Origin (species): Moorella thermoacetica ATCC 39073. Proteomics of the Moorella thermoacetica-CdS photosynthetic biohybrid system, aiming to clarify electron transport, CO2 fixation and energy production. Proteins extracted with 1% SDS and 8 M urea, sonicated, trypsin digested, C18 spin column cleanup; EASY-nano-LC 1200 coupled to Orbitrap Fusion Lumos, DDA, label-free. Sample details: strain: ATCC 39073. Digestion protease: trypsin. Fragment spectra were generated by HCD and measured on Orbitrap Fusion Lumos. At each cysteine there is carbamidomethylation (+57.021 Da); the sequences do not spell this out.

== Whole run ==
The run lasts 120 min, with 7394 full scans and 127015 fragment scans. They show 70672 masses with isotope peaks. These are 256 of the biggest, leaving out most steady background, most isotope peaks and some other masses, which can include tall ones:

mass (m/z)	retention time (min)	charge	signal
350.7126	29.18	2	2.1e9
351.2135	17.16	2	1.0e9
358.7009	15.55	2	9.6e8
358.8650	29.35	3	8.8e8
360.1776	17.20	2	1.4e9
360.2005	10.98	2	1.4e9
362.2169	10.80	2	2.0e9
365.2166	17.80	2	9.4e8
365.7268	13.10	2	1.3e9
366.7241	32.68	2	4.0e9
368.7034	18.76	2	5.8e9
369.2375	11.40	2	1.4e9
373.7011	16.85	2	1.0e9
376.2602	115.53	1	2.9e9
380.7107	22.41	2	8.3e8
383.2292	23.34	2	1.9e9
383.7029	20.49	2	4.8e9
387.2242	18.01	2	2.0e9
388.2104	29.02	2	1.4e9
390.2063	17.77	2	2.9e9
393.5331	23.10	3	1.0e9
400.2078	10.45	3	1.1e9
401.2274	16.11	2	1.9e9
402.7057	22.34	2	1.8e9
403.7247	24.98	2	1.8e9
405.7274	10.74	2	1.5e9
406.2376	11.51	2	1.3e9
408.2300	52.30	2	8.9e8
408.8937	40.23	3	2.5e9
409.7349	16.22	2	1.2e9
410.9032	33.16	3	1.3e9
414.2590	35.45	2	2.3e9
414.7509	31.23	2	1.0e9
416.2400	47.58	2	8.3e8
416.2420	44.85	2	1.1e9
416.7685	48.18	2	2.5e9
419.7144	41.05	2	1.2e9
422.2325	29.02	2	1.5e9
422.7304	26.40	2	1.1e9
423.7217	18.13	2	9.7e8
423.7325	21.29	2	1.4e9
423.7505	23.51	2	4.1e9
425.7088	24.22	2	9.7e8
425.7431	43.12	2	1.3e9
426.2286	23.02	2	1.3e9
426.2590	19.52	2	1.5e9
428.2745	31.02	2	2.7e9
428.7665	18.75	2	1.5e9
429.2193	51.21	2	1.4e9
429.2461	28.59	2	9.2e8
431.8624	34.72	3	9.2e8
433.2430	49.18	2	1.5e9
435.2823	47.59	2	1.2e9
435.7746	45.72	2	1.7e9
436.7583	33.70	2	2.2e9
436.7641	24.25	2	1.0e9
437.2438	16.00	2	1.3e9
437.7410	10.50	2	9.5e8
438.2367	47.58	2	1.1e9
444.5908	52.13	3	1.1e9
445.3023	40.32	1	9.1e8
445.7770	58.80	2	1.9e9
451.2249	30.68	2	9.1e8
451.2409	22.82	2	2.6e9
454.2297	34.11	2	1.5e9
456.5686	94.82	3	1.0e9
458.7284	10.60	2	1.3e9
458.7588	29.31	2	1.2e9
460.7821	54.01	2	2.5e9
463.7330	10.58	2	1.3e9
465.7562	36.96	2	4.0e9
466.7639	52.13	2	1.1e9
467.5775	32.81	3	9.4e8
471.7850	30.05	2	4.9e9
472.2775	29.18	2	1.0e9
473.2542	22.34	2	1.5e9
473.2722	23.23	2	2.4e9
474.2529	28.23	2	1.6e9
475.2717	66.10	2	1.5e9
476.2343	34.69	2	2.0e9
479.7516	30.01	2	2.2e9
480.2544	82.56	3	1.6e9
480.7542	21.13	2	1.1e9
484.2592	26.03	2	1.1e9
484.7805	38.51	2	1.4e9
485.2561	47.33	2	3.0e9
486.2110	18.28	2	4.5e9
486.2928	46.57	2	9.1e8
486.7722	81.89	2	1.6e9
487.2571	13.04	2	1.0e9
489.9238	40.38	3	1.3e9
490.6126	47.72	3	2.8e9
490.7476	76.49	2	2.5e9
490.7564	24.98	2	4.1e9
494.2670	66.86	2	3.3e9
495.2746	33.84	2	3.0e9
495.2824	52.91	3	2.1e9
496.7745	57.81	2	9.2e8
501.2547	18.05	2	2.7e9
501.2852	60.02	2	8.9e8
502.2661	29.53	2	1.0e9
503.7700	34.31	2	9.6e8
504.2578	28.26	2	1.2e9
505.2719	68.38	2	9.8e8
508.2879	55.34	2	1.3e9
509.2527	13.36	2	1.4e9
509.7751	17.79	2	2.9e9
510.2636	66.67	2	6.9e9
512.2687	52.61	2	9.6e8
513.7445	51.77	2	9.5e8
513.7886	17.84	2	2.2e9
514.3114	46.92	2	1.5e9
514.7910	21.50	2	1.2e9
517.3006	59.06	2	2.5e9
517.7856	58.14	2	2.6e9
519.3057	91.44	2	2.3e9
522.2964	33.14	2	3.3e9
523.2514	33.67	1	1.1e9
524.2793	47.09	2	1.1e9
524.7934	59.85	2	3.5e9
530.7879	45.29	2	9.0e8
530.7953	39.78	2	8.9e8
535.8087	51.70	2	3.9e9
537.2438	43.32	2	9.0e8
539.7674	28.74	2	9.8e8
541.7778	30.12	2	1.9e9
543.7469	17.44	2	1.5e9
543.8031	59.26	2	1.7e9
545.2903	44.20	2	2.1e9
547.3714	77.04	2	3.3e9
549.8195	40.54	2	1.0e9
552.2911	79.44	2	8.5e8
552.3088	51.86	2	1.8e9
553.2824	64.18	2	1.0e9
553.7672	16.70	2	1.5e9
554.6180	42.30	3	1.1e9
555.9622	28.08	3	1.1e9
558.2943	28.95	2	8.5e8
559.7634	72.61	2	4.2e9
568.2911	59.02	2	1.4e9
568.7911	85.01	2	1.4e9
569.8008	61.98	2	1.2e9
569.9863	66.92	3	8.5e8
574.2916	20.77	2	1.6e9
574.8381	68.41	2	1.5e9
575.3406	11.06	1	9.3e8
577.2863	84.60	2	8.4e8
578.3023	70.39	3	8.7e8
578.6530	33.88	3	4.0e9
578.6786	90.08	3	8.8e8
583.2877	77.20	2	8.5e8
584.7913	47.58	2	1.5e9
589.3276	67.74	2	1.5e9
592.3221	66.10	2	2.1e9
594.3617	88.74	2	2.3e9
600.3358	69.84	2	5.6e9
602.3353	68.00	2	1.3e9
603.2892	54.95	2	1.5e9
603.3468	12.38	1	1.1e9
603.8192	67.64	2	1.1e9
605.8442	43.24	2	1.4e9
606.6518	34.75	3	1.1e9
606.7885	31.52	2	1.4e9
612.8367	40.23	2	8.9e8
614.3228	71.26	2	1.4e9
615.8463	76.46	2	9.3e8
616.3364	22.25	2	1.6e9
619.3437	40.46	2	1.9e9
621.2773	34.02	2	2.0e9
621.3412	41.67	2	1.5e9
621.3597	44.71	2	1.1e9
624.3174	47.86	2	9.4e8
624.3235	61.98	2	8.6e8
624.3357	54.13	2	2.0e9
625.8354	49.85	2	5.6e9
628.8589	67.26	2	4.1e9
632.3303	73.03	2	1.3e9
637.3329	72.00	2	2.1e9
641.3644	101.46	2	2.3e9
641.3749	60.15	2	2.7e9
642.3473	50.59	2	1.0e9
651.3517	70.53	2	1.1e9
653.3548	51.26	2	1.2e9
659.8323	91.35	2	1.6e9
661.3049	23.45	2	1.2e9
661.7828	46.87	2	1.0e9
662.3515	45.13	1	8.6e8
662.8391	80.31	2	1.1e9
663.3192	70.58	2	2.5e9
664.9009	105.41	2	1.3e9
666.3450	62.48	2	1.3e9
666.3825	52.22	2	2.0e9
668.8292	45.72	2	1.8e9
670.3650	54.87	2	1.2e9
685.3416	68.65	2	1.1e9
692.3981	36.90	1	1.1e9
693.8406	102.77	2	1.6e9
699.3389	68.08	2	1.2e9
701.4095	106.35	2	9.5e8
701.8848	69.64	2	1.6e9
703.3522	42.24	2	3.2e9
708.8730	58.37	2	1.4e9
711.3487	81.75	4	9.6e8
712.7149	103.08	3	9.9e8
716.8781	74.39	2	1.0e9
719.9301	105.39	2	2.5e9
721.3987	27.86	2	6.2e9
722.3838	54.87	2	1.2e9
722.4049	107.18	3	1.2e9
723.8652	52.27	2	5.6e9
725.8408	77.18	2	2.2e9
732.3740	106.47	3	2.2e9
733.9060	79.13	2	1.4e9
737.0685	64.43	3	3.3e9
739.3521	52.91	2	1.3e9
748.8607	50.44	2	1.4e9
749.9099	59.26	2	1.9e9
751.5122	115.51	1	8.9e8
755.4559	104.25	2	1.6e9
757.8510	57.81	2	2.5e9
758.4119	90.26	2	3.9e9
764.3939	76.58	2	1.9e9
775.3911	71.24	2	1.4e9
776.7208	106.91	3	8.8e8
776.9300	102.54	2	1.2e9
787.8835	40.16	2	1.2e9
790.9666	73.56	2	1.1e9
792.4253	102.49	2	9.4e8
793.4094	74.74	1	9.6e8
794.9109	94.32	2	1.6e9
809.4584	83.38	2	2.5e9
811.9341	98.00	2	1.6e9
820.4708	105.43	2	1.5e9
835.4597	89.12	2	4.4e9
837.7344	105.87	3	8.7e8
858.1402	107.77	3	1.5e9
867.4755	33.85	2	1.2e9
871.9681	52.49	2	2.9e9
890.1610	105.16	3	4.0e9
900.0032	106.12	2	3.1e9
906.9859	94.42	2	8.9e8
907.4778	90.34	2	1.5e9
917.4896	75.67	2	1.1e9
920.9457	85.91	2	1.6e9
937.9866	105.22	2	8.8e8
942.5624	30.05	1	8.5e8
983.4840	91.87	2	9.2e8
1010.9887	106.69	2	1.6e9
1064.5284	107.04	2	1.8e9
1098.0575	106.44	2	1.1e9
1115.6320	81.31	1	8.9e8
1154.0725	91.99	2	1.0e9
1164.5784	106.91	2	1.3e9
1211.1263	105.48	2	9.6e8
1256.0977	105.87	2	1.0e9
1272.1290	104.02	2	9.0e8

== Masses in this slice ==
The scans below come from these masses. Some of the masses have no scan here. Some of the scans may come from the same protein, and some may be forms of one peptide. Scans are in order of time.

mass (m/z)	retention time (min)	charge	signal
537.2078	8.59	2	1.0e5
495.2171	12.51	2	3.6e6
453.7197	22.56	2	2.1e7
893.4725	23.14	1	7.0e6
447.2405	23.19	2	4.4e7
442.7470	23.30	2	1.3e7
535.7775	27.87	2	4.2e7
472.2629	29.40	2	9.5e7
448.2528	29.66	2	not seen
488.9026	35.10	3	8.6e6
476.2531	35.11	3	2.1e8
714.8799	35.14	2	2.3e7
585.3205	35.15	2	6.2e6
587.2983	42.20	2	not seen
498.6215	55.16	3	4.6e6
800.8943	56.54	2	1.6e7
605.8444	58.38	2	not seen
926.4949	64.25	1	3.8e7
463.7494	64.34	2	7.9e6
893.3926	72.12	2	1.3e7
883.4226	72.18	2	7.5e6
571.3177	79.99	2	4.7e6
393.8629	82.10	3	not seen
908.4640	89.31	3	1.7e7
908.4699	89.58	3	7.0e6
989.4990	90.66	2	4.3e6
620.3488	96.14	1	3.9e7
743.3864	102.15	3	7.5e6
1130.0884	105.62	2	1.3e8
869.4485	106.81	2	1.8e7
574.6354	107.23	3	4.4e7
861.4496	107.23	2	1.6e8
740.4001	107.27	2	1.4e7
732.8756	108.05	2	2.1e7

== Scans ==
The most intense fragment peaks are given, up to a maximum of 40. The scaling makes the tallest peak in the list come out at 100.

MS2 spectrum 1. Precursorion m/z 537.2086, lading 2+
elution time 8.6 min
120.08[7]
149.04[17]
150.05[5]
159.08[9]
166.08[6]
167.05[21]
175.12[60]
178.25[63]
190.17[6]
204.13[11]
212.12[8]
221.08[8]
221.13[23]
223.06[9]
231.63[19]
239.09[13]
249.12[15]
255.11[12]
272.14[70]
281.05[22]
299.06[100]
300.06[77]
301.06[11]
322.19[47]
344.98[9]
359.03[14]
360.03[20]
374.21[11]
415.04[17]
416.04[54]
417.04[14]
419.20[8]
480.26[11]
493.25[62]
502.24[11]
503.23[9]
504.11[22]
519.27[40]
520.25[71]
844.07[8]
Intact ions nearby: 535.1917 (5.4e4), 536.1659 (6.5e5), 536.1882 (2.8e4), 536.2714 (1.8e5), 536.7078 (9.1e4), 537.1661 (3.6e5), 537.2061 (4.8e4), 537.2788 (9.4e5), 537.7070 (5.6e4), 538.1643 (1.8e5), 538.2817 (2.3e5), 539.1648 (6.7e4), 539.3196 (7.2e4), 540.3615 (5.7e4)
Interpreted peaks: nothing assigned
ID: no confident match

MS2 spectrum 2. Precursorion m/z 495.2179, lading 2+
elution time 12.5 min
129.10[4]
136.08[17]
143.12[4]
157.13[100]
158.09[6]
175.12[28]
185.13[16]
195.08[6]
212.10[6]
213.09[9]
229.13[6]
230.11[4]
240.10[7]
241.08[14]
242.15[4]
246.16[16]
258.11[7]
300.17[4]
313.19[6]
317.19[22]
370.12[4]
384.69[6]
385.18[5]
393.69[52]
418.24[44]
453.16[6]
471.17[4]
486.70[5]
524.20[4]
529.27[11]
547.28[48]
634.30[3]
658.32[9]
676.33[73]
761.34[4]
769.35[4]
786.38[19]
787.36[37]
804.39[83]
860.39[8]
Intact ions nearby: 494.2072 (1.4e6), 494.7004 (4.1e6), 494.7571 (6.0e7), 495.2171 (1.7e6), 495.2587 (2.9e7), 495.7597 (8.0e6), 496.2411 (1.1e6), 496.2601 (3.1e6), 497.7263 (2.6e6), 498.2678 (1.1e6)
Interpreted peaks: [(175.12, "y1"), (158.09, "y1-NH3"), (486.70, "p-NH3++"), (136.08, "imm(Y)")]
ID: RDYYGCR
Est. probability: 0.60
Lower-ranked matches: another sequence or form 0.40
Protein: 2-isopropylmalate synthase (leuA, Q2RG97), if the peptide is right
Another precursor seems to contribute: AIQEETAAR, 2+, precursor 494.76. Ions: b2 185.13, y2 246.16, b3 313.19, y3 317.19, y4 418.24, y5 547.28, y6 676.33, y7 804.39

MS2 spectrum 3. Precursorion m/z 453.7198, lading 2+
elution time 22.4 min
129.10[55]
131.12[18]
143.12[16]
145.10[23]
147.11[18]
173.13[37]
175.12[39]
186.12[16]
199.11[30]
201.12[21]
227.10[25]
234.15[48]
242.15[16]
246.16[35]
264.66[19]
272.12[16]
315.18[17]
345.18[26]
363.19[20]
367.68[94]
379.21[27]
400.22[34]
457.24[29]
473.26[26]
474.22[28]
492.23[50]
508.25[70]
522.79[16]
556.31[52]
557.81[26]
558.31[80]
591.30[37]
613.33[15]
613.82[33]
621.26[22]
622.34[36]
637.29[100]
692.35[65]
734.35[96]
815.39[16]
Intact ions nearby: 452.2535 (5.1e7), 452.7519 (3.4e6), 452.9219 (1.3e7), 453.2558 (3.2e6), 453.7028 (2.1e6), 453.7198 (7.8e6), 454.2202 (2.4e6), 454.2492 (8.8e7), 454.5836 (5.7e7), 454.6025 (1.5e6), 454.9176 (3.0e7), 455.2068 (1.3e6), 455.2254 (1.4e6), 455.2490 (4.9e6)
Interpreted peaks: [(175.12, "y1"), (379.21, "y3"), (508.25, "y4"), (637.29, "y5"), (734.35, "y6"), (367.68, "y6++"), (145.10, "a2"), (242.15, "a3")]
ID: ATPEEFGR
Est. probability: 0.99
Lower-ranked matches: none
Protein: 2-isopropylmalate synthase (leuA, Q2RG97)

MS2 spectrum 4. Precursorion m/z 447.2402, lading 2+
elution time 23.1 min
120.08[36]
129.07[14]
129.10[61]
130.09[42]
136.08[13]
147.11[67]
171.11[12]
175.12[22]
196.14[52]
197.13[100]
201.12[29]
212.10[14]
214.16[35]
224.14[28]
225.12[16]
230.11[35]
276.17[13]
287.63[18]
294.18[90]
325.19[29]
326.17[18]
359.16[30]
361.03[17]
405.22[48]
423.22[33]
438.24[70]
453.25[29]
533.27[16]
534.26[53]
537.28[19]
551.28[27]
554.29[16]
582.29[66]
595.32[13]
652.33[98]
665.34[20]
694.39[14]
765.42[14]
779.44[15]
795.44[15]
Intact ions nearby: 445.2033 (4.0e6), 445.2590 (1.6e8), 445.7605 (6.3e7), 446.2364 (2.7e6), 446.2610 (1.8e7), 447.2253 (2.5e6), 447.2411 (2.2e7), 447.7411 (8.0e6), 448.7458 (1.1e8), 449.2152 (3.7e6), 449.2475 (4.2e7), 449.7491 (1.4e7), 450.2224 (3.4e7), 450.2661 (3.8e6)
Interpreted peaks: [(147.11, "y1"), (423.22, "y3"), (551.28, "y4"), (652.33, "y5"), (765.42, "y6"), (129.07, "b2"), (129.10, "y1-H2O"), (130.09, "y1-NH3"), (405.22, "y3-H2O"), (533.27, "y4-H2O"), (534.26, "y4-NH3"), (224.14, "b3-H2O"), (325.19, "b4-H2O"), (453.25, "b5-H2O"), (214.16, "a3"), (438.24, "p-H2O++"), (212.10, "int TQ-H2O"), (230.11, "int TQ"), (120.08, "imm(F)")]
ID: GAITQFEK
Est. probability: 0.85
Lower-ranked matches: GAITQEFK 0.15
The peaks leave doubt about the order of one residue pair.
Protein: Transcriptional regulator, XRE family (Moth_0281, Q2RLS4)

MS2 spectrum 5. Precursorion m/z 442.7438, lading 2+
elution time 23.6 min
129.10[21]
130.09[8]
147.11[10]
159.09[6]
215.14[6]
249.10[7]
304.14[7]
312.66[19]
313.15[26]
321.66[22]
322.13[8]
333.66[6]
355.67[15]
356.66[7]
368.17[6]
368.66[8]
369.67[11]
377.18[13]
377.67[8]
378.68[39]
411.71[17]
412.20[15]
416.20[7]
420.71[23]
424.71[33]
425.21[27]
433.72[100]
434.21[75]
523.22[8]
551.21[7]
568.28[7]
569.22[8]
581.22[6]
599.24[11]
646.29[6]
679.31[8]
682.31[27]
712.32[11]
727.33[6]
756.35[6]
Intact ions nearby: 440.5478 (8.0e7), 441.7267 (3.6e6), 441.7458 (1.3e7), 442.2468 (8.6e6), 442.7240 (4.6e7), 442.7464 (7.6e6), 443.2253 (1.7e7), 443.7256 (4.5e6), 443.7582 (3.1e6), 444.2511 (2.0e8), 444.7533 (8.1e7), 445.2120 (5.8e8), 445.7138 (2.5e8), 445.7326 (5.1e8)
Interpreted peaks: [(147.11, "y1"), (313.15, "b6++"), (129.10, "y1-H2O"), (130.09, "y1-NH3"), (304.14, "b6-H2O++")]
ID: ATSDIHLK
Est. probability: 0.35
Lower-ranked matches: another sequence or form 0.65
Protein: 2-isopropylmalate synthase (leuA, Q2RG97), if the peptide is right

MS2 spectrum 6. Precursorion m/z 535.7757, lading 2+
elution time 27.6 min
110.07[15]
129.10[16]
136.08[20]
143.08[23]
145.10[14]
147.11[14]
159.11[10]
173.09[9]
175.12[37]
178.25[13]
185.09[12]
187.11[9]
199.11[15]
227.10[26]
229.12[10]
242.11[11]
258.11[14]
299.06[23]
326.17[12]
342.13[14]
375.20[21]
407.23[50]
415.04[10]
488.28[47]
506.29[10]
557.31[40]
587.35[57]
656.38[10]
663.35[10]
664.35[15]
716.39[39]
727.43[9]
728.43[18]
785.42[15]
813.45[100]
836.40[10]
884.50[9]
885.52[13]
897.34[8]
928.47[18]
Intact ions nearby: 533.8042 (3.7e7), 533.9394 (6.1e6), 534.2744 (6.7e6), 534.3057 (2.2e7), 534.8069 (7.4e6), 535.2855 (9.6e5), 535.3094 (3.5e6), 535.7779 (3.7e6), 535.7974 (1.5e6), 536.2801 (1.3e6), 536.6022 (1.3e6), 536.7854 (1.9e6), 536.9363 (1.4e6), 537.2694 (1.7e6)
Interpreted peaks: nothing assigned
ID: not identified

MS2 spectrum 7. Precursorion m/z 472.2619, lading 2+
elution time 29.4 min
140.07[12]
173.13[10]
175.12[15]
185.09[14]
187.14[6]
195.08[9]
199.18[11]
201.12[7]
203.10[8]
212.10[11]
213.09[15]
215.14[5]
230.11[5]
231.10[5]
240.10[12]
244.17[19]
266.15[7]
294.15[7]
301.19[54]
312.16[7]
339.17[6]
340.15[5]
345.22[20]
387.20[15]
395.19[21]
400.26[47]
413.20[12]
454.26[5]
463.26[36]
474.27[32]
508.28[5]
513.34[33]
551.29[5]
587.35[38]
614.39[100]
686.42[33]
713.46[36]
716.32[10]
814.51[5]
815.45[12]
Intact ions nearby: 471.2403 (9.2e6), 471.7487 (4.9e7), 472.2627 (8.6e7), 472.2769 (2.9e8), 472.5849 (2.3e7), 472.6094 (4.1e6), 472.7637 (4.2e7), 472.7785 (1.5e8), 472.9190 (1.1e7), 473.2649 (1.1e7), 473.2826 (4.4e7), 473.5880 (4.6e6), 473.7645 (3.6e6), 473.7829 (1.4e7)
Interpreted peaks: [(175.12, "y1"), (345.22, "y3"), (474.27, "y4"), (587.35, "y5"), (686.42, "y6"), (240.10, "b2-H2O"), (339.17, "b3-H2O"), (340.15, "b3-NH3"), (230.11, "a2"), (463.26, "p-H2O++")]
ID: QEVLEAVR
Est. probability: 0.90
Lower-ranked matches: none
Protein: 2-isopropylmalate synthase (leuA, Q2RG97)
Another precursor seems to contribute: ETVTIVGPK, 2+, precursor 472.28. Ions: b2 231.10, y2 244.17, y3 301.19, y4 400.26, y5 513.34, y6 614.39, y7 713.46, y8 814.51

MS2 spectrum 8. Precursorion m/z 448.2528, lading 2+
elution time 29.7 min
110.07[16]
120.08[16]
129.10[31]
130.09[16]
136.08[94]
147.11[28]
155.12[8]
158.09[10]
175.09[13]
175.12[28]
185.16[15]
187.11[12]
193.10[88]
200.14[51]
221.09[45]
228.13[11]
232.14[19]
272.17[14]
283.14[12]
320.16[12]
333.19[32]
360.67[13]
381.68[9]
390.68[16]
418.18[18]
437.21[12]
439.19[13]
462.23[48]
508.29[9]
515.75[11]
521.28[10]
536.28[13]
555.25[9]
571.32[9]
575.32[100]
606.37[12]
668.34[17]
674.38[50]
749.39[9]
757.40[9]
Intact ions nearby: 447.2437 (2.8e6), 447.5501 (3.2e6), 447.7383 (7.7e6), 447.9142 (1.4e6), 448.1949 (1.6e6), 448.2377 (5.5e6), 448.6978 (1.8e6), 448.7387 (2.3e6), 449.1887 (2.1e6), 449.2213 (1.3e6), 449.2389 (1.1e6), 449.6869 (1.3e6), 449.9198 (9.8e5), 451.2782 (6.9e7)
Interpreted peaks: [(147.11, "y1"), (521.28, "b5"), (749.39, "b7"), (129.10, "y1-H2O"), (130.09, "y1-NH3")]
ID: [-17.0265]-QRVPGIDK
Est. probability: 0.25
Lower-ranked matches: another sequence or form 0.75
Protein: 2-isopropylmalate synthase (leuA, Q2RG97), if the peptide is right
Another precursor seems to contribute: GYVLETGR, 2+, precursor 447.74. Ions: y1 175.12, b2 221.09, y2 232.14, b3 320.16, y3 333.19, y4 462.23, y5 575.32, y6 674.38

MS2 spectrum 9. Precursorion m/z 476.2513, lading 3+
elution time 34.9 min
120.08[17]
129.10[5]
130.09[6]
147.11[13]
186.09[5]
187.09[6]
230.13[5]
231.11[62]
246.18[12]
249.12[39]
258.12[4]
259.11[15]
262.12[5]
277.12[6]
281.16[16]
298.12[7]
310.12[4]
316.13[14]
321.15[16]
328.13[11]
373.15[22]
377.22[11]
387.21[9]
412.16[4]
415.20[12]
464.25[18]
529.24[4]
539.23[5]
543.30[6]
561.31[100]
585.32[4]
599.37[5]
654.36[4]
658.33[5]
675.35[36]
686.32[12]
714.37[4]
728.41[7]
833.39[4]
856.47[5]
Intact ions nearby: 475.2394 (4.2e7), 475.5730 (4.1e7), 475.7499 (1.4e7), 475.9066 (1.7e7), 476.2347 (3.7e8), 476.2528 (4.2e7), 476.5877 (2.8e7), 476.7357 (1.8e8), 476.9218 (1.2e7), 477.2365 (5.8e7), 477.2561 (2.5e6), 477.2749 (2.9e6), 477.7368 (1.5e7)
Interpreted peaks: [(599.37, "y5"), (728.41, "y6"), (856.47, "y7"), (585.32, "y10++"), (258.12, "b2"), (230.13, "a2")]
ID: AWEALQEAQKPR
Est. probability: 0.90
Lower-ranked matches: none
Protein: 2-isopropylmalate synthase (leuA, Q2RG97)
Another precursor seems to contribute: EFNPSMVK, 2+, precursor 476.23. Ions: y1 147.11, y2 246.18, b2 277.12, y3 377.22, y4 464.25, y5 561.31, y6 675.35

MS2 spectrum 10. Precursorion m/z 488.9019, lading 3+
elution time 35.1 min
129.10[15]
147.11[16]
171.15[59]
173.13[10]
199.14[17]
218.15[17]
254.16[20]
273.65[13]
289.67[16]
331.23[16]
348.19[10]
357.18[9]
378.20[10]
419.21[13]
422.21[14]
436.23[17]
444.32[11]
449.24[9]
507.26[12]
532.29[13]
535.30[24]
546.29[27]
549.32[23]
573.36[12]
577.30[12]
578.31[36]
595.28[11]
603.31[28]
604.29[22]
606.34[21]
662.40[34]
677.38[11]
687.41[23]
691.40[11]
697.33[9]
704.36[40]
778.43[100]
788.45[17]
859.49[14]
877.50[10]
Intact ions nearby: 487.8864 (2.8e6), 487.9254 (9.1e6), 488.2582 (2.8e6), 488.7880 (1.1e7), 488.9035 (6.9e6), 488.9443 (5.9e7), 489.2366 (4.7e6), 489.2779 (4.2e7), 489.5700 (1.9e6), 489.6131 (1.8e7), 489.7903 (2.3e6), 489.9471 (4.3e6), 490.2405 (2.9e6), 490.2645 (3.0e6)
Interpreted peaks: [(604.29, "y10++"), (697.33, "y11++"), (595.28, "y10-H2O++")]
ID: AWEALQEAQKPR, carrying a calcium ion in place of two protons (+37.947 Da) at an undetermined site
Est. probability: 0.40
Lower-ranked matches: another sequence or form 0.60
Protein: 2-isopropylmalate synthase (leuA, Q2RG97), if the peptide is right

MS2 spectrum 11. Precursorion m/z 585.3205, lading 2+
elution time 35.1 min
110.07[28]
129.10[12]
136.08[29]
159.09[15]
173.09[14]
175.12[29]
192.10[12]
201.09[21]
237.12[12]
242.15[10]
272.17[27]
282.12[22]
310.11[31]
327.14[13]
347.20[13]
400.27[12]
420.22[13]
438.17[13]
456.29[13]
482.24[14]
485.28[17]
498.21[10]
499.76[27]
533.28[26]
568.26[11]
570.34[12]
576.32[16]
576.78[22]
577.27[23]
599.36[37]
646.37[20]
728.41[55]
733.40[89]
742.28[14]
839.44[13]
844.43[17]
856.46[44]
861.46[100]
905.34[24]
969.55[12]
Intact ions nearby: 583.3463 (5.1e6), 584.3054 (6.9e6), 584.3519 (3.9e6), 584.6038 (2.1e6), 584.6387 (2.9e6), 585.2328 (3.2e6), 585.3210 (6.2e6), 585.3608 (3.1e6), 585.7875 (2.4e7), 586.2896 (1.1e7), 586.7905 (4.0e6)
Compared with scan 9, this peptide measures about 257.11 Da lighter. Shared peaks include scan 9's y5, y6 and y7.
Interpreted peaks: [(175.12, "y1"), (272.17, "y2"), (400.27, "y3"), (599.36, "y5"), (728.41, "y6"), (856.46, "y7"), (969.55, "y8"), (485.28, "y8++"), (201.09, "b2"), (839.44, "y7-NH3"), (420.22, "y7-NH3++"), (173.09, "a2"), (576.32, "p-H2O++")]
ID: EALQEAQKPR
Est. probability: 0.99
Lower-ranked matches: none
Protein: 2-isopropylmalate synthase (leuA, Q2RG97)

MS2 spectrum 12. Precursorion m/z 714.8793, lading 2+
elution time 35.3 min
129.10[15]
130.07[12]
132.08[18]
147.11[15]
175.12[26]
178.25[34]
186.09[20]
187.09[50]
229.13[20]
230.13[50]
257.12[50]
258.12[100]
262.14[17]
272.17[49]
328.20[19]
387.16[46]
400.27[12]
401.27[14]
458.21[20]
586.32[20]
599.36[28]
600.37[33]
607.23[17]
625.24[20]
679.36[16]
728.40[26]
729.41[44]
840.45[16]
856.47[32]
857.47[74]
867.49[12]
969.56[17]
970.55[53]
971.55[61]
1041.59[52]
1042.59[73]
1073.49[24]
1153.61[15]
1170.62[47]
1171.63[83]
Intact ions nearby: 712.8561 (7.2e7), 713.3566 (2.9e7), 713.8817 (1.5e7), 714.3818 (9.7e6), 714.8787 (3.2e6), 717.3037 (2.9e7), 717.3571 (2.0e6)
Interpreted peaks: [(175.12, "y1"), (272.17, "y2"), (400.27, "y3"), (599.36, "y5"), (728.40, "y6"), (856.47, "y7"), (969.56, "y8"), (258.12, "b2"), (387.16, "b3"), (458.21, "b4"), (230.13, "a2"), (328.20, "int AQK"), (600.37, "y5 M+1"), (729.41, "y6 M+1"), (857.47, "y7 M+1")]
ID: AWEALQEAQKPR isolated at M+2
Est. probability: 0.99
Lower-ranked matches: none
Protein: 2-isopropylmalate synthase (leuA, Q2RG97)

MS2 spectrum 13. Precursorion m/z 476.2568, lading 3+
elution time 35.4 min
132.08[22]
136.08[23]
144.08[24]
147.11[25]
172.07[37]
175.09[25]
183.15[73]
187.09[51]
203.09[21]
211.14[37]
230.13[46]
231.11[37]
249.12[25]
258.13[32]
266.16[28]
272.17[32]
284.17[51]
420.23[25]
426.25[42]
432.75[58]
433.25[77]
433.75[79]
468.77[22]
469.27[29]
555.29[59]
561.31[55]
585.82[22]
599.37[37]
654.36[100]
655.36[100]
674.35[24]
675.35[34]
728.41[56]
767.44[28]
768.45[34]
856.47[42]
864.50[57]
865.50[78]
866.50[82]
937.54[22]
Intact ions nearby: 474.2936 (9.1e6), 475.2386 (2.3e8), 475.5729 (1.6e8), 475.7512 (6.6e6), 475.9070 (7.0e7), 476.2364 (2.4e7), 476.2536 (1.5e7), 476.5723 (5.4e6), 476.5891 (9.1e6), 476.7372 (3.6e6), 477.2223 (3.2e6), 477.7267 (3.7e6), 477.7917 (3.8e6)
The same precursor as scan 9 and at about the same time. Recurring here: scan 9's b2, y5, y6 and y7.
Interpreted peaks: [(272.17, "y2"), (599.37, "y5"), (728.41, "y6"), (856.47, "y7"), (258.13, "b2"), (420.23, "y7-NH3++"), (230.13, "a2")]
ID: AWEALQEAQKPR
Est. probability: 0.90
Lower-ranked matches: none
Protein: 2-isopropylmalate synthase (leuA, Q2RG97)

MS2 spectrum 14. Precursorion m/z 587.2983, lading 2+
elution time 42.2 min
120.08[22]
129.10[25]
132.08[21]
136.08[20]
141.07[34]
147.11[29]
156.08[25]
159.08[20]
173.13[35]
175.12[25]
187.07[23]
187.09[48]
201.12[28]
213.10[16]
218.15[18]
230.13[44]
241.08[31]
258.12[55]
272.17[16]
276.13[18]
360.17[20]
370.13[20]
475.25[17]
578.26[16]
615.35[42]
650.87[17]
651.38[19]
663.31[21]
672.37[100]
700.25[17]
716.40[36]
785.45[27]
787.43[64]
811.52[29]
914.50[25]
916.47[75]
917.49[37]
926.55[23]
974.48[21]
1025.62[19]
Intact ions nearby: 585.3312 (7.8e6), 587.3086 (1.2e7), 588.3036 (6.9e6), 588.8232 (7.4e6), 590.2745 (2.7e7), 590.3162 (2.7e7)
Interpreted peaks: [(147.11, "y1"), (475.25, "y4"), (716.40, "y6"), (787.43, "y7"), (916.47, "y8"), (258.12, "b2"), (129.10, "y1-H2O"), (230.13, "a2")]
ID: AWEALQEAQK
Est. probability: 0.95
Lower-ranked matches: none
Protein: 2-isopropylmalate synthase (leuA, Q2RG97)

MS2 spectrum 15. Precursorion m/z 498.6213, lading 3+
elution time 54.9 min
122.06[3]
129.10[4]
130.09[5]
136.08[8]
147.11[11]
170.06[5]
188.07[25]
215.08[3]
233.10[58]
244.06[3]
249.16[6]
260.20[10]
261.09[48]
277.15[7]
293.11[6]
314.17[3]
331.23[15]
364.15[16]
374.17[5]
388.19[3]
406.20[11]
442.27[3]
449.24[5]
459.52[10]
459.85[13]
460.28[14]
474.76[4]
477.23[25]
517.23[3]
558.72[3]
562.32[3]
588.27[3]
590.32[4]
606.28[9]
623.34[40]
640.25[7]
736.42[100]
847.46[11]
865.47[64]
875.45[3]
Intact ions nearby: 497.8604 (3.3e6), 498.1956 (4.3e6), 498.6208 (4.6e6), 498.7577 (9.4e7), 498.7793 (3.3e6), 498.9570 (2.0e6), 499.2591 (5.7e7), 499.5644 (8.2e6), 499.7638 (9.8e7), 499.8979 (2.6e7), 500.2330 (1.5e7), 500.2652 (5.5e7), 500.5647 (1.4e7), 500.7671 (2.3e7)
Interpreted peaks: [(147.11, "y1"), (260.20, "y2"), (129.10, "y1-H2O"), (130.09, "y1-NH3")]
ID: IHVFIATSDIHLK
Est. probability: 0.60
Lower-ranked matches: another sequence or form 0.40
Protein: 2-isopropylmalate synthase (leuA, Q2RG97), if the peptide is right
Another precursor seems to contribute: MELYEAIK, 2+, precursor 498.76. Ions: b2 261.09, y3 331.23, b3 374.17, y4 460.28, y5 623.34, y6 736.42, y7 865.47

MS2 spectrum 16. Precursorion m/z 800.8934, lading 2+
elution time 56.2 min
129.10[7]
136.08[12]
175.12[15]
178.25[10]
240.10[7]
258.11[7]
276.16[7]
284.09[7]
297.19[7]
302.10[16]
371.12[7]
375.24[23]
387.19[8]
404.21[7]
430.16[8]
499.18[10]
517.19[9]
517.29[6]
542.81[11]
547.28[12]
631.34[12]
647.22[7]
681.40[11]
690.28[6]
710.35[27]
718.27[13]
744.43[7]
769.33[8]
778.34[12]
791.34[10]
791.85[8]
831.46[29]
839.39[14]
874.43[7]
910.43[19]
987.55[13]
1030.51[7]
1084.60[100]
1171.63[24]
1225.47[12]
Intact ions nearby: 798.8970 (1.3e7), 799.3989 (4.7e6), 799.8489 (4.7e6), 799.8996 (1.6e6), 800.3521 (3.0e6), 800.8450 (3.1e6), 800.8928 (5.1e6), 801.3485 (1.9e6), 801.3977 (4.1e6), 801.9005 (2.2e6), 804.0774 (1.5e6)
Interpreted peaks: [(404.21, "y3"), (631.34, "y5"), (744.43, "y6"), (831.46, "y7"), (987.55, "y9"), (1084.60, "y10"), (542.81, "y10++"), (1171.63, "y11"), (302.10, "b3"), (430.16, "b4"), (517.19, "b5"), (129.10, "y1-H2O"), (387.19, "y3-NH3"), (284.09, "b3-H2O"), (499.18, "b5-H2O"), (240.10, "int EQ-H2O"), (258.11, "int EQ")]
ID: DGEQSPGVSLNIQEK
Est. probability: 0.99
Lower-ranked matches: none
Protein: 2-isopropylmalate synthase (leuA, Q2RG97)

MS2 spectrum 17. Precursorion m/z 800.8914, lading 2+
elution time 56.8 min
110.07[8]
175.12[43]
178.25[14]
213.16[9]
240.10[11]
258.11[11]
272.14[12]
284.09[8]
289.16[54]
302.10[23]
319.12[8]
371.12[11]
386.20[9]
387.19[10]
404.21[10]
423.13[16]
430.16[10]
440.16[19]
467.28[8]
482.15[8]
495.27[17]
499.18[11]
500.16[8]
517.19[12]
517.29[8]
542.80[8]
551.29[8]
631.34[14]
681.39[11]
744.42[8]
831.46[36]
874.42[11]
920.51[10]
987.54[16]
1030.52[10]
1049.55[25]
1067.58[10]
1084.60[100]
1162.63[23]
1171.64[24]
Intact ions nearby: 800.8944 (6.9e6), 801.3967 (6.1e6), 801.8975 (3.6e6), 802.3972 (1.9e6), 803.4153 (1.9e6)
The same precursor as scan 16. Shared peaks include scan 16's y3, y5, y6, y7, y9, y10, y10++ and y11.
Interpreted peaks: [(404.21, "y3"), (517.29, "y4"), (631.34, "y5"), (744.42, "y6"), (831.46, "y7"), (987.54, "y9"), (1084.60, "y10"), (542.80, "y10++"), (1171.64, "y11"), (302.10, "b3"), (430.16, "b4"), (517.19, "b5"), (386.20, "y3-H2O"), (387.19, "y3-NH3"), (1067.58, "y10-NH3"), (284.09, "b3-H2O"), (499.18, "b5-H2O"), (500.16, "b5-NH3"), (240.10, "int EQ-H2O"), (258.11, "int EQ")]
ID: DGEQSPGVSLNIQEK
Est. probability: 0.99
Lower-ranked matches: none
Protein: 2-isopropylmalate synthase (leuA, Q2RG97)

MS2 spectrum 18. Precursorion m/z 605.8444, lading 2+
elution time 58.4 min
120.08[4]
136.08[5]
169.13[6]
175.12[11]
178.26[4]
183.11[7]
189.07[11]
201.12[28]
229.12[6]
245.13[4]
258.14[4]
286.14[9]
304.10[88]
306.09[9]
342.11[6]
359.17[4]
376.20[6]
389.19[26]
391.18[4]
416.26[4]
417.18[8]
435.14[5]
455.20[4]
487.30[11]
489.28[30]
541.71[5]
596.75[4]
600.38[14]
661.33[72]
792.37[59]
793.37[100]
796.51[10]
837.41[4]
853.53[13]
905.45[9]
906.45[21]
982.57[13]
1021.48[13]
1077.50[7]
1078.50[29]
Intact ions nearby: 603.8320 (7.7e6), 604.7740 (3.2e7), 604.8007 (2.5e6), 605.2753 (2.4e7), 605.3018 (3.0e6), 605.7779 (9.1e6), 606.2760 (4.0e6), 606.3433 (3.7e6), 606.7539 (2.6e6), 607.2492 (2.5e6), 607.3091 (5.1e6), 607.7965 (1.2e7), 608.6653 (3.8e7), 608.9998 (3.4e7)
Interpreted peaks: [(175.12, "y1"), (416.26, "y4"), (487.30, "y5"), (600.38, "y6"), (796.51, "y8"), (853.53, "y9"), (982.57, "y10"), (229.12, "b2"), (201.12, "a2")]
ID: EVEGPVIAGLAR
Est. probability: 0.99
Lower-ranked matches: none
Protein: 2-isopropylmalate synthase (leuA, Q2RG97)

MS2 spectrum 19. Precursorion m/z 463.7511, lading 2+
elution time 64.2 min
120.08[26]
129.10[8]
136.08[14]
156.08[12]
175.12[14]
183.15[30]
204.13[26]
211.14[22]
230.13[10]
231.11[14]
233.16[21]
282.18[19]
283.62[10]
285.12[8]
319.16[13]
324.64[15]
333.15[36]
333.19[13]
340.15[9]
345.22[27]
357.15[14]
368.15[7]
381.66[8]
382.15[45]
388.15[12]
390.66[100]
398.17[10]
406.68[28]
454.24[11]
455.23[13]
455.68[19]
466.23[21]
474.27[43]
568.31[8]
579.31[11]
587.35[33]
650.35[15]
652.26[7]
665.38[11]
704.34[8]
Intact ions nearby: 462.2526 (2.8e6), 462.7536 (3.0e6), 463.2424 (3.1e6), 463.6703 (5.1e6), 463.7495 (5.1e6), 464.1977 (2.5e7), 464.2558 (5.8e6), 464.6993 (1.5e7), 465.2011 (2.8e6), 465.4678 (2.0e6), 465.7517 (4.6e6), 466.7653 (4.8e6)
Relative to scan 7, this peptide measures about 17.02 Da lighter. Shared peaks include scan 7's y1, y3, y4 and y5.
Interpreted peaks: [(175.12, "y1"), (345.22, "y3"), (474.27, "y4"), (587.35, "y5"), (340.15, "b3")]
ID: [-17.0265]-QEVLEAVR
Est. probability: 0.99
Lower-ranked matches: none
Protein: 2-isopropylmalate synthase (leuA, Q2RG97)

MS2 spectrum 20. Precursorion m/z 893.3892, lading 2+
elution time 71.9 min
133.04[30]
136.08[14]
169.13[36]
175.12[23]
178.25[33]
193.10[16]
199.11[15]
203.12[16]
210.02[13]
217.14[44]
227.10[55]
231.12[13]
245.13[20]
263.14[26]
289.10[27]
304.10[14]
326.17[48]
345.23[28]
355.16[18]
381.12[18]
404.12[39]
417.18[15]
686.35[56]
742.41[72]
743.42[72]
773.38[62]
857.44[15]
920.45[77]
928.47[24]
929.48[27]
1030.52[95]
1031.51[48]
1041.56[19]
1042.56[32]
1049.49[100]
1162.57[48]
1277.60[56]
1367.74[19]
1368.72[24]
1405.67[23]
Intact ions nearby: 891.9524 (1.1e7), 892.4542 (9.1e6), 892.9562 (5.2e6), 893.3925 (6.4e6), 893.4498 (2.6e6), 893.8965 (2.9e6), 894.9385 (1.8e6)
Interpreted peaks: [(175.12, "y1"), (345.23, "y3"), (686.35, "y6"), (773.38, "y7"), (920.45, "y8"), (1049.49, "y9"), (1162.57, "y10"), (1277.60, "y11"), (1405.67, "y12"), (381.12, "b3"), (193.10, "a2"), (404.12, "int CQD"), (133.04, "imm(C(cam))"), (136.08, "imm(Y)")]
ID: GYCQDIEFSPEDAVR
Est. probability: 0.99
Lower-ranked matches: none
Protein: 2-isopropylmalate synthase (leuA, Q2RG97)
Another precursor seems to contribute: LMGDPEVIADPEQLQK, 2+, precursor 891.95. Ions: b2 245.13, b4 417.18, y6 742.41, y7 857.44, y8 928.47, y9 1041.56

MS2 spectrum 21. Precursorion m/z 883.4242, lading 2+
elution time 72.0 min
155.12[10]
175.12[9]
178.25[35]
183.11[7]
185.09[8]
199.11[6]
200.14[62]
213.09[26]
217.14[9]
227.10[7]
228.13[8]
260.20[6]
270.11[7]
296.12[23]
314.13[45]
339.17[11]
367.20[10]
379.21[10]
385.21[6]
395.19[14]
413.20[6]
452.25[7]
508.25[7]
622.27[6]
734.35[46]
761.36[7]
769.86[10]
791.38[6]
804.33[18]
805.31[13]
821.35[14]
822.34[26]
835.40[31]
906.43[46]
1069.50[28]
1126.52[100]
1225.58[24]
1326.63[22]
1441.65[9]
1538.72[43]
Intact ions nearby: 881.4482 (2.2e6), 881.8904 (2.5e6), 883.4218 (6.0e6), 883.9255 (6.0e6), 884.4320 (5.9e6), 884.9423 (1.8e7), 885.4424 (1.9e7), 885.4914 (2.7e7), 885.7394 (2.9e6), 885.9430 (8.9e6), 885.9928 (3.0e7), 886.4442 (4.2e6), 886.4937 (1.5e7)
Compared with scan 3, the neutral mass is about 859.41 Da heavier. The peaks in common include that scan's y1, y3, y4 and y6.
Interpreted peaks: [(175.12, "y1"), (379.21, "y3"), (508.25, "y4"), (734.35, "y6"), (835.40, "y7"), (906.43, "y8"), (1069.50, "y9"), (1126.52, "y10"), (1225.58, "y11"), (1326.63, "y12"), (1441.65, "y13"), (1538.72, "y14"), (769.86, "y14++"), (228.13, "b2"), (200.14, "a2"), (185.09, "int PD-CO"), (199.11, "int TP"), (213.09, "int PD"), (227.10, "int PE"), (296.12, "int PDT-H2O"), (314.13, "int PDT"), (413.20, "int PDTV")]
ID: NIPDTVGYATPEEFGR
Est. probability: 0.99
Lower-ranked matches: none
Protein: 2-isopropylmalate synthase (leuA, Q2RG97)

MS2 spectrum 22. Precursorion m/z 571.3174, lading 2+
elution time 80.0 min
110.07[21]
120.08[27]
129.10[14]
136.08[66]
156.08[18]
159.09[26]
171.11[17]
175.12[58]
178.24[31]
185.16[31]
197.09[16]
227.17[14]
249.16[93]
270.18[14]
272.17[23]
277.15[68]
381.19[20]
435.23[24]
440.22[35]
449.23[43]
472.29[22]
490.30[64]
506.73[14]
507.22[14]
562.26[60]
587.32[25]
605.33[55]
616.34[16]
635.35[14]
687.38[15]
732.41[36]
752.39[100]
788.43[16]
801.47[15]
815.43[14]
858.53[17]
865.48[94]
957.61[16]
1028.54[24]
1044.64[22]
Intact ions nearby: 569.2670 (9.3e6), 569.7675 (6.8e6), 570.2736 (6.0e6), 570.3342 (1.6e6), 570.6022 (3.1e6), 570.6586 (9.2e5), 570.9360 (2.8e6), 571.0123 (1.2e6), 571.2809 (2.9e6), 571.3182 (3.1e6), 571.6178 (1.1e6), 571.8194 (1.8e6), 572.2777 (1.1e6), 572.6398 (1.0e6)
Interpreted peaks: [(175.12, "y1"), (490.30, "y4"), (605.33, "y5"), (752.39, "y6"), (865.48, "y7"), (1028.54, "y8"), (277.15, "b2"), (472.29, "y4-H2O"), (587.32, "y5-H2O"), (249.16, "a2"), (120.08, "imm(F)"), (136.08, "imm(Y)")]
ID: IYIFDTTLR
Est. probability: 0.99
Lower-ranked matches: none
Protein: 2-isopropylmalate synthase (leuA, Q2RG97)

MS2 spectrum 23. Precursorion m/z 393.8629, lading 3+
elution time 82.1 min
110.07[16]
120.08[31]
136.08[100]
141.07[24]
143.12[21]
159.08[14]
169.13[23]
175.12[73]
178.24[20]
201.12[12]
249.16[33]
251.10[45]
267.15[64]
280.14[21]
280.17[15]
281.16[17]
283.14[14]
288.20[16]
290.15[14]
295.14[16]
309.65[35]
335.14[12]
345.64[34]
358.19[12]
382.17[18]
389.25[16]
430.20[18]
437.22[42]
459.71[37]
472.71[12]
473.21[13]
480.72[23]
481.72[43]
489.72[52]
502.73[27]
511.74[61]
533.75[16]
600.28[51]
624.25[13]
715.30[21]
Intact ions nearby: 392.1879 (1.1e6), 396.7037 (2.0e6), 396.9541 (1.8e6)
Interpreted peaks: [(175.12, "y1"), (288.20, "y2"), (389.25, "y3"), (533.75, "y8++"), (249.16, "a2"), (120.08, "imm(F)"), (136.08, "imm(Y)")]
ID: IYIFDTTLR with a calcium ion in place of two protons (+37.947 Da); the site is not settled
Est. probability: 0.45
Lower-ranked matches: another sequence or form 0.55
Protein: 2-isopropylmalate synthase (leuA, Q2RG97), if the peptide is right

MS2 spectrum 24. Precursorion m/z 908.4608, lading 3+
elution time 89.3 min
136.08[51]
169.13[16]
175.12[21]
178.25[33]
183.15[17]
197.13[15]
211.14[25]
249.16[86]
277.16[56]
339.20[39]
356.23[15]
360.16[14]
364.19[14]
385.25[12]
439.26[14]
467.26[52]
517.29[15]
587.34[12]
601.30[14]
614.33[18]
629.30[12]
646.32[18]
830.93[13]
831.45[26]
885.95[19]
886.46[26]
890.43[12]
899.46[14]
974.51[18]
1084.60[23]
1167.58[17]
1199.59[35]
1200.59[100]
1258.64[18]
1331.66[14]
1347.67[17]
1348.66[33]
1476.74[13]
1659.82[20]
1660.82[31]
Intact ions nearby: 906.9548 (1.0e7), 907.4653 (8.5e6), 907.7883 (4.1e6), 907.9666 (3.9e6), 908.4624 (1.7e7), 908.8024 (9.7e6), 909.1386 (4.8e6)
Relative to scan 17, this peptide measures about 1122.59 Da heavier. The peaks in common include that scan's y4, y7 and y10.
Interpreted peaks: [(517.29, "y4"), (831.45, "y7"), (1084.60, "y10"), (1167.58, "y21++"), (277.16, "b2"), (249.16, "a2"), (136.08, "imm(Y)")]
ID: IYIFDTTLRDGEQSPGVSLNIQEK
Est. probability: 0.60
Lower-ranked matches: another sequence or form 0.40
Protein: 2-isopropylmalate synthase (leuA, Q2RG97), if the peptide is right

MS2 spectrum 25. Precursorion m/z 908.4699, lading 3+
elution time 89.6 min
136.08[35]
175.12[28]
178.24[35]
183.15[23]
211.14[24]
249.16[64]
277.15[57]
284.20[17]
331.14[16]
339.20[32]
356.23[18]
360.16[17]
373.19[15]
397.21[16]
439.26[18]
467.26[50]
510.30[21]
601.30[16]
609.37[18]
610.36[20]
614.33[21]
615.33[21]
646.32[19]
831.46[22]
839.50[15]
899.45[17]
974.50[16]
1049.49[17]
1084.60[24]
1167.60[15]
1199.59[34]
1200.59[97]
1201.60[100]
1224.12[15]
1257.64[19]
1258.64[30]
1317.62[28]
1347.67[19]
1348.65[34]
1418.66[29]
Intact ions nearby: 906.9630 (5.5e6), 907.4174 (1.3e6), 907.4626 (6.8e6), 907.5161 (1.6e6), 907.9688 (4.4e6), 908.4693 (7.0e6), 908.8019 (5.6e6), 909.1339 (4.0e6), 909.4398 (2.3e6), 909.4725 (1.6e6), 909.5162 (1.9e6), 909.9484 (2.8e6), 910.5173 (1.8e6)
Interpreted peaks: [(831.46, "y7"), (1084.60, "y10"), (1224.12, "y22++"), (277.15, "b2"), (249.16, "a2"), (136.08, "imm(Y)")]
ID: IYIFDTTLRDGEQSPGVSLNIQEK
Est. probability: 0.60
Lower-ranked matches: another sequence or form 0.40
Protein: 2-isopropylmalate synthase (leuA, Q2RG97), if the peptide is right

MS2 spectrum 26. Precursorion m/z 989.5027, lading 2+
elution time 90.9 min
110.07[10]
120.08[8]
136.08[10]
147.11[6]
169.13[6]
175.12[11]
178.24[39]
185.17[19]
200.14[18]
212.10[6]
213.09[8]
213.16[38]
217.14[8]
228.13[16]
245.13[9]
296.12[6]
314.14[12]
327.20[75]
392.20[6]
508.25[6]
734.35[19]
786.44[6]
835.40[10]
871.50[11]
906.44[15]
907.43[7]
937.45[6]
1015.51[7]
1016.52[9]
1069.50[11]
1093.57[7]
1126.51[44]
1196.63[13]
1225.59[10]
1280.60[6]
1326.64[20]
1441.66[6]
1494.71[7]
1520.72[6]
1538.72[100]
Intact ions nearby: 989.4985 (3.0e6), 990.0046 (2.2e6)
Against scan 21, the neutral mass is about 212.16 Da heavier. The peaks in common include scan 21's y7, y8, y9, y10, y11, y12, y13 and y14.
Interpreted peaks: [(175.12, "y1"), (508.25, "y4"), (734.35, "y6"), (835.40, "y7"), (906.44, "y8"), (1069.50, "y9"), (1126.51, "y10"), (1225.59, "y11"), (1326.64, "y12"), (1441.66, "y13"), (1538.72, "y14"), (213.16, "b2"), (327.20, "b3"), (1520.72, "y14-H2O"), (185.17, "a2"), (200.14, "int LN-CO"), (213.09, "int PD"), (228.13, "int LN"), (296.12, "int PDT-H2O"), (314.14, "int PDT"), (120.08, "imm(F)"), (136.08, "imm(Y)")]
ID: VLNIPDTVGYATPEEFGR
Est. probability: 0.99
Lower-ranked matches: none
Protein: 2-isopropylmalate synthase (leuA, Q2RG97)

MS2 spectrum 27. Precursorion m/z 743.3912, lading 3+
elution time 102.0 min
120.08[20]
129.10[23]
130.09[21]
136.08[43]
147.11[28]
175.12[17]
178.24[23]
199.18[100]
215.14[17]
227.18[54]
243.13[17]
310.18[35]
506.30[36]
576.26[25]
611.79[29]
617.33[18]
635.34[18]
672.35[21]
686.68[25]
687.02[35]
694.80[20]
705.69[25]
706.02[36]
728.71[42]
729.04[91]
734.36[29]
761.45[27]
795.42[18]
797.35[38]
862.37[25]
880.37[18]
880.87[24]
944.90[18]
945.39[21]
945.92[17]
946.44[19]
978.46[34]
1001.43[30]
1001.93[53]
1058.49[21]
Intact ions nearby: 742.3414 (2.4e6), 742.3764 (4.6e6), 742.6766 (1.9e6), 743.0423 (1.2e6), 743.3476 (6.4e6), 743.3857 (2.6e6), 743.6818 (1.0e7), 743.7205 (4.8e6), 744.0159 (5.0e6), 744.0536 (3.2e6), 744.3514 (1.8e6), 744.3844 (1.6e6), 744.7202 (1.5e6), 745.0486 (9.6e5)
Interpreted peaks: nothing assigned
ID: unknown

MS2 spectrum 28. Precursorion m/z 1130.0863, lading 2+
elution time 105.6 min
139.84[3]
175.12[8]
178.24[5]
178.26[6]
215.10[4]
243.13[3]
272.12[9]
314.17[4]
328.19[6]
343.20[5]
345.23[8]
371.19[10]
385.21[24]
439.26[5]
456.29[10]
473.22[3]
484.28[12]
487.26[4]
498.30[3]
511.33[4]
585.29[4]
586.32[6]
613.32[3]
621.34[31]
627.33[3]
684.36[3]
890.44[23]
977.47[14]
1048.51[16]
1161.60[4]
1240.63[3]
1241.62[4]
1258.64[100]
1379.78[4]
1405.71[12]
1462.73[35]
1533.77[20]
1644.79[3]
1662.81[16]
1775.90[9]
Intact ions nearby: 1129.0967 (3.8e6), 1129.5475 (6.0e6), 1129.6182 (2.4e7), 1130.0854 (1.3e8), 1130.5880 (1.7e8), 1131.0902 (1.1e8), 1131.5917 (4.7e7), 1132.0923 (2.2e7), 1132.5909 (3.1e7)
Interpreted peaks: [(175.12, "y1"), (345.23, "y3"), (621.34, "y5"), (890.44, "y8"), (977.47, "y9"), (1048.51, "y10"), (1161.60, "y11"), (1258.64, "y12"), (1405.71, "y13"), (1462.73, "y14"), (1533.77, "y15"), (1662.81, "y16"), (1775.90, "y17"), (385.21, "b4"), (484.28, "b5"), (1240.63, "y12-H2O"), (1241.62, "y12-NH3"), (1644.79, "y16-H2O"), (215.10, "int VD"), (243.13, "int IE"), (272.12, "int GVD"), (314.17, "int VDV"), (328.19, "int DVI"), (371.19, "int GVDV")]
ID: LGVDVIEAGFPIASPGDFEAVR
Est. probability: 0.99
Lower-ranked matches: none
Protein: 2-isopropylmalate synthase (leuA, Q2RG97)

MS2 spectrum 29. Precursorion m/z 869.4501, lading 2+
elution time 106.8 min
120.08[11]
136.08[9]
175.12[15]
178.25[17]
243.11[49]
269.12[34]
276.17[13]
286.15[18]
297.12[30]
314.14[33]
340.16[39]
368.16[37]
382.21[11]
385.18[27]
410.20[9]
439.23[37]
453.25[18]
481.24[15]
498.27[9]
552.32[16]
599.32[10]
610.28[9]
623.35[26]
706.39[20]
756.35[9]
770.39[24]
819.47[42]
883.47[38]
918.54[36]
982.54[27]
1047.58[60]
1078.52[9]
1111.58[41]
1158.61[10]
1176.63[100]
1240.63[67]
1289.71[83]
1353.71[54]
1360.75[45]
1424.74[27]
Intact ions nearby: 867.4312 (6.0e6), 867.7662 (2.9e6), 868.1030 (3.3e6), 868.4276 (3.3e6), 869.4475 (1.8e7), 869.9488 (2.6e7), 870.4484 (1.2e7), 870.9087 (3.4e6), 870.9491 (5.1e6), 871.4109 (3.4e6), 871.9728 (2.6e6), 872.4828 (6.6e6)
Interpreted peaks: [(175.12, "y1"), (276.17, "y2"), (439.23, "y3"), (552.32, "y4"), (623.35, "y5"), (770.39, "y6"), (883.47, "y7"), (982.54, "y8"), (1111.58, "y9"), (1240.63, "y10"), (1353.71, "y11"), (1424.74, "y12"), (243.11, "b3"), (314.14, "b4"), (385.18, "b5"), (498.27, "b6"), (756.35, "b8"), (706.39, "y6-CH4SO"), (819.47, "y7-CH4SO"), (918.54, "y8-CH4SO"), (1047.58, "y9-CH4SO"), (1176.63, "y10-CH4SO"), (1289.71, "y11-CH4SO"), (1360.75, "y12-CH4SO"), (297.12, "b4-NH3"), (368.16, "b5-NH3"), (481.24, "b6-NH3"), (610.28, "b7-NH3"), (286.15, "a4"), (136.08, "imm(Y)")]
ID: AGNAALEEVIM[+15.9949]ALYTR
Est. probability: 0.99
Lower-ranked matches: none
Protein: 2-isopropylmalate synthase (leuA, Q2RG97)

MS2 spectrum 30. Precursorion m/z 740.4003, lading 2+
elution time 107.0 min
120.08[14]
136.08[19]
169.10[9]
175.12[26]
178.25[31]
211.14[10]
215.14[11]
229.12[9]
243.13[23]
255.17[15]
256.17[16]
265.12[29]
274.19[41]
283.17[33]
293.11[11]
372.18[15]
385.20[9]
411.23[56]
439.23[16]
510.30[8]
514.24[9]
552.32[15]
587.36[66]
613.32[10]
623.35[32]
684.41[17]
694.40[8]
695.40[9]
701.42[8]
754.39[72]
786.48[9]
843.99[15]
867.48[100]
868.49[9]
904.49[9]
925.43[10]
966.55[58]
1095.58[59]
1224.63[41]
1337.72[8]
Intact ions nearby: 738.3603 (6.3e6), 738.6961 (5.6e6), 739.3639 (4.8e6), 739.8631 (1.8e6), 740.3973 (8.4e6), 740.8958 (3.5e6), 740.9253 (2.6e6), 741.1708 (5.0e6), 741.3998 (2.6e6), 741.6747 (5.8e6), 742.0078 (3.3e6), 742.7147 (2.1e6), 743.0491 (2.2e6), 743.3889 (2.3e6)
Compared with scan 29, the neutral mass is about 258.10 Da lighter. Recurring here: that scan's y1, y3, y4 and y5.
Interpreted peaks: [(175.12, "y1"), (439.23, "y3"), (552.32, "y4"), (623.35, "y5"), (754.39, "y6"), (867.48, "y7"), (966.55, "y8"), (1095.58, "y9"), (1224.63, "y10"), (1337.72, "y11"), (256.17, "b3"), (385.20, "b4"), (613.32, "b6"), (215.14, "int LE-CO"), (229.12, "int EV"), (243.13, "int LE"), (265.12, "int YT"), (372.18, "int LEE"), (136.08, "imm(Y)")]
ID: AALEEVIMALYTR
Est. probability: 0.99
Lower-ranked matches: none
Protein: 2-isopropylmalate synthase (leuA, Q2RG97)

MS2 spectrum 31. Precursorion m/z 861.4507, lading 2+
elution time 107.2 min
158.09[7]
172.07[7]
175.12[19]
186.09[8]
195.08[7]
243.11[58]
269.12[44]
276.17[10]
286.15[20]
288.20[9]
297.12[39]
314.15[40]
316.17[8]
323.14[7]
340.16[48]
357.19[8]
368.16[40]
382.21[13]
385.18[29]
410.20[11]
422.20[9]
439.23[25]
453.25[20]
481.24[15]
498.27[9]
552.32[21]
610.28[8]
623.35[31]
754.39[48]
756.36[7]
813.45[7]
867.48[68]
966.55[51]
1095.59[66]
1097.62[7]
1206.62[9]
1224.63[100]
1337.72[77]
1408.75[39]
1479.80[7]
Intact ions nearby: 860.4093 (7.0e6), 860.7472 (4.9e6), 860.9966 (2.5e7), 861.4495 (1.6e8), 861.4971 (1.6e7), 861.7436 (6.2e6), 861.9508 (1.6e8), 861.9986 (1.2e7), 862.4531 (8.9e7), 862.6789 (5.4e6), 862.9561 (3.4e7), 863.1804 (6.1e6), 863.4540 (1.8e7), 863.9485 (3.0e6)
Compared with scan 29, the neutral mass is about 16.00 Da lighter. Shared peaks include that scan's b5, b6, b8, y1, y2, y3, y4 and y5. Moved by the same mass: scan 29's y6 to 754.39, y7 to 867.48, y8 to 966.55, y9 to 1095.59, y10 to 1224.63.
Interpreted peaks: [(175.12, "y1"), (276.17, "y2"), (439.23, "y3"), (552.32, "y4"), (623.35, "y5"), (754.39, "y6"), (867.48, "y7"), (966.55, "y8"), (1095.59, "y9"), (1224.63, "y10"), (1337.72, "y11"), (1408.75, "y12"), (1479.80, "y13"), (243.11, "b3"), (314.15, "b4"), (385.18, "b5"), (498.27, "b6"), (756.36, "b8"), (158.09, "y1-NH3"), (422.20, "y3-NH3"), (1206.62, "y10-H2O"), (297.12, "b4-NH3"), (368.16, "b5-NH3"), (481.24, "b6-NH3"), (610.28, "b7-NH3"), (286.15, "a4"), (357.19, "a5"), (172.07, "int GN"), (186.09, "int NA"), (316.17, "int IMA")]
ID: AGNAALEEVIMALYTR
Est. probability: 0.99
Lower-ranked matches: none
Protein: 2-isopropylmalate synthase (leuA, Q2RG97)

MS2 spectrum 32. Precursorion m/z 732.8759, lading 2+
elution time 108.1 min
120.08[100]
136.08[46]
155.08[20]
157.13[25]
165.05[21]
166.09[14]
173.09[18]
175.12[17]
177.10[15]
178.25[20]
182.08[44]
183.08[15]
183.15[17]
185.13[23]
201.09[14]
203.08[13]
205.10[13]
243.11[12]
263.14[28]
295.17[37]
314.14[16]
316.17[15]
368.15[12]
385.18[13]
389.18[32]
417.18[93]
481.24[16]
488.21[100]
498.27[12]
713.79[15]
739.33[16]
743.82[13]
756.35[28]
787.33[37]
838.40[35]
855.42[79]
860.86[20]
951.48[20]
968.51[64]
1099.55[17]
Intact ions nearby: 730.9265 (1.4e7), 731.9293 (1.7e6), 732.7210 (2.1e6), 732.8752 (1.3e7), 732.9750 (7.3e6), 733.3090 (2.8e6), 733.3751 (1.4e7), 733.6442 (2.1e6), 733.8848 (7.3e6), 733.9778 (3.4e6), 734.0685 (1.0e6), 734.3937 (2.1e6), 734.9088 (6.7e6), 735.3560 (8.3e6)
Against scan 31, the neutral mass is about 257.15 Da lighter. The peaks in common include scan 31's b3, b4, b5, b6 and b8. Shifted by that mass: that scan's y3 to 182.08 (y1 here), y4 to 295.17 (y2 here).
Interpreted peaks: [(182.08, "y1"), (295.17, "y2"), (243.11, "b3"), (314.14, "b4"), (385.18, "b5"), (498.27, "b6"), (756.35, "b8"), (855.42, "b9"), (968.51, "b10"), (1099.55, "b11"), (368.15, "b5-NH3"), (481.24, "b6-NH3"), (739.33, "b8-NH3"), (838.40, "b9-NH3"), (951.48, "b10-NH3"), (157.13, "int AL-CO"), (185.13, "int AL"), (203.08, "int MA"), (316.17, "int IMA"), (136.08, "imm(Y)")]
ID: AGNAALEEVIMALY
Est. probability: 0.99
Lower-ranked matches: none
Protein: 2-isopropylmalate synthase (leuA, Q2RG97)

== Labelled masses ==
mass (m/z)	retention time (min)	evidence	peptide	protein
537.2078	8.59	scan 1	unknown	-
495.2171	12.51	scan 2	RDYYGCR (uncertain)	leuA, if the peptide is right
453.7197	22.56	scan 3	ATPEEFGR	leuA
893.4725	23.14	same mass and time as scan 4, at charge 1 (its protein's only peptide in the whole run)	GAITQFEK	Transcriptional regulator, XRE family (Q2RLS4) (rests on one peptide)
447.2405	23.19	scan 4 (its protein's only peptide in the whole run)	GAITQFEK	Transcriptional regulator, XRE family (Q2RLS4) (rests on one peptide)
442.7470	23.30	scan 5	ATSDIHLK (only a guess)	leuA, if the peptide is right
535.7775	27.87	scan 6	unknown	-
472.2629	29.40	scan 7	QEVLEAVR	leuA
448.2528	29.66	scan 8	[-17.0265]-QRVPGIDK (only a guess)	leuA, if the peptide is right
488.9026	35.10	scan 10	AWEALQEAQKPR + a calcium ion in place of two protons (+37.947 Da) (site open) (only a guess)	leuA, if the peptide is right
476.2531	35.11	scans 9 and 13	AWEALQEAQKPR	leuA
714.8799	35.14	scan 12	AWEALQEAQKPR isolated at M+2	leuA
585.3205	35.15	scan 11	EALQEAQKPR	leuA
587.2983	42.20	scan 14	AWEALQEAQK	leuA
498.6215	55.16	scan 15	IHVFIATSDIHLK (uncertain)	leuA, if the peptide is right
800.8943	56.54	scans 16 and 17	DGEQSPGVSLNIQEK	leuA
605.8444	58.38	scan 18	EVEGPVIAGLAR	leuA
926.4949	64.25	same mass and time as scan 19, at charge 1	[-17.0265]-QEVLEAVR	leuA
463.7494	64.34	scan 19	[-17.0265]-QEVLEAVR	leuA
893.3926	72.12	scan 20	GYCQDIEFSPEDAVR	leuA
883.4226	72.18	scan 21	NIPDTVGYATPEEFGR	leuA
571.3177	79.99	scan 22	IYIFDTTLR	leuA
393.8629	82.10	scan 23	IYIFDTTLR plus a calcium ion in place of two protons (+37.947 Da), site not determined (only a guess)	leuA, if the peptide is right
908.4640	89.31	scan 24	IYIFDTTLRDGEQSPGVSLNIQEK (uncertain)	leuA, if the peptide is right
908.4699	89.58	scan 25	IYIFDTTLRDGEQSPGVSLNIQEK (uncertain)	leuA, if the peptide is right
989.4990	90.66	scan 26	VLNIPDTVGYATPEEFGR	leuA
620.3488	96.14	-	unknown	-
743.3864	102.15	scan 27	unknown	-
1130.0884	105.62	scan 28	LGVDVIEAGFPIASPGDFEAVR	leuA
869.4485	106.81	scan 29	AGNAALEEVIM[+15.9949]ALYTR	leuA
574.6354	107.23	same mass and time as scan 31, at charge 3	AGNAALEEVIMALYTR	leuA
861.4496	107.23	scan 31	AGNAALEEVIMALYTR	leuA
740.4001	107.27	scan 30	AALEEVIMALYTR	leuA
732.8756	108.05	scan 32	AGNAALEEVIMALY	leuA

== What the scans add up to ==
- Scans 3, 7, 9, 11, 12, 13, 14, 16, 17, 18, 19, 20, 21, 22, 26, 28, 29, 30, 31 and 32: 15 peptides of 2-isopropylmalate synthase (leuA, Q2RG97). These scans cover residues 8-31, 41-62, 67-78, 87-98, 119-126, 134-148, 168-185 and 239-254 of its 517 residues. Scans 2, 5, 8, 10, 15, 23, 24 and 25 may belong here too.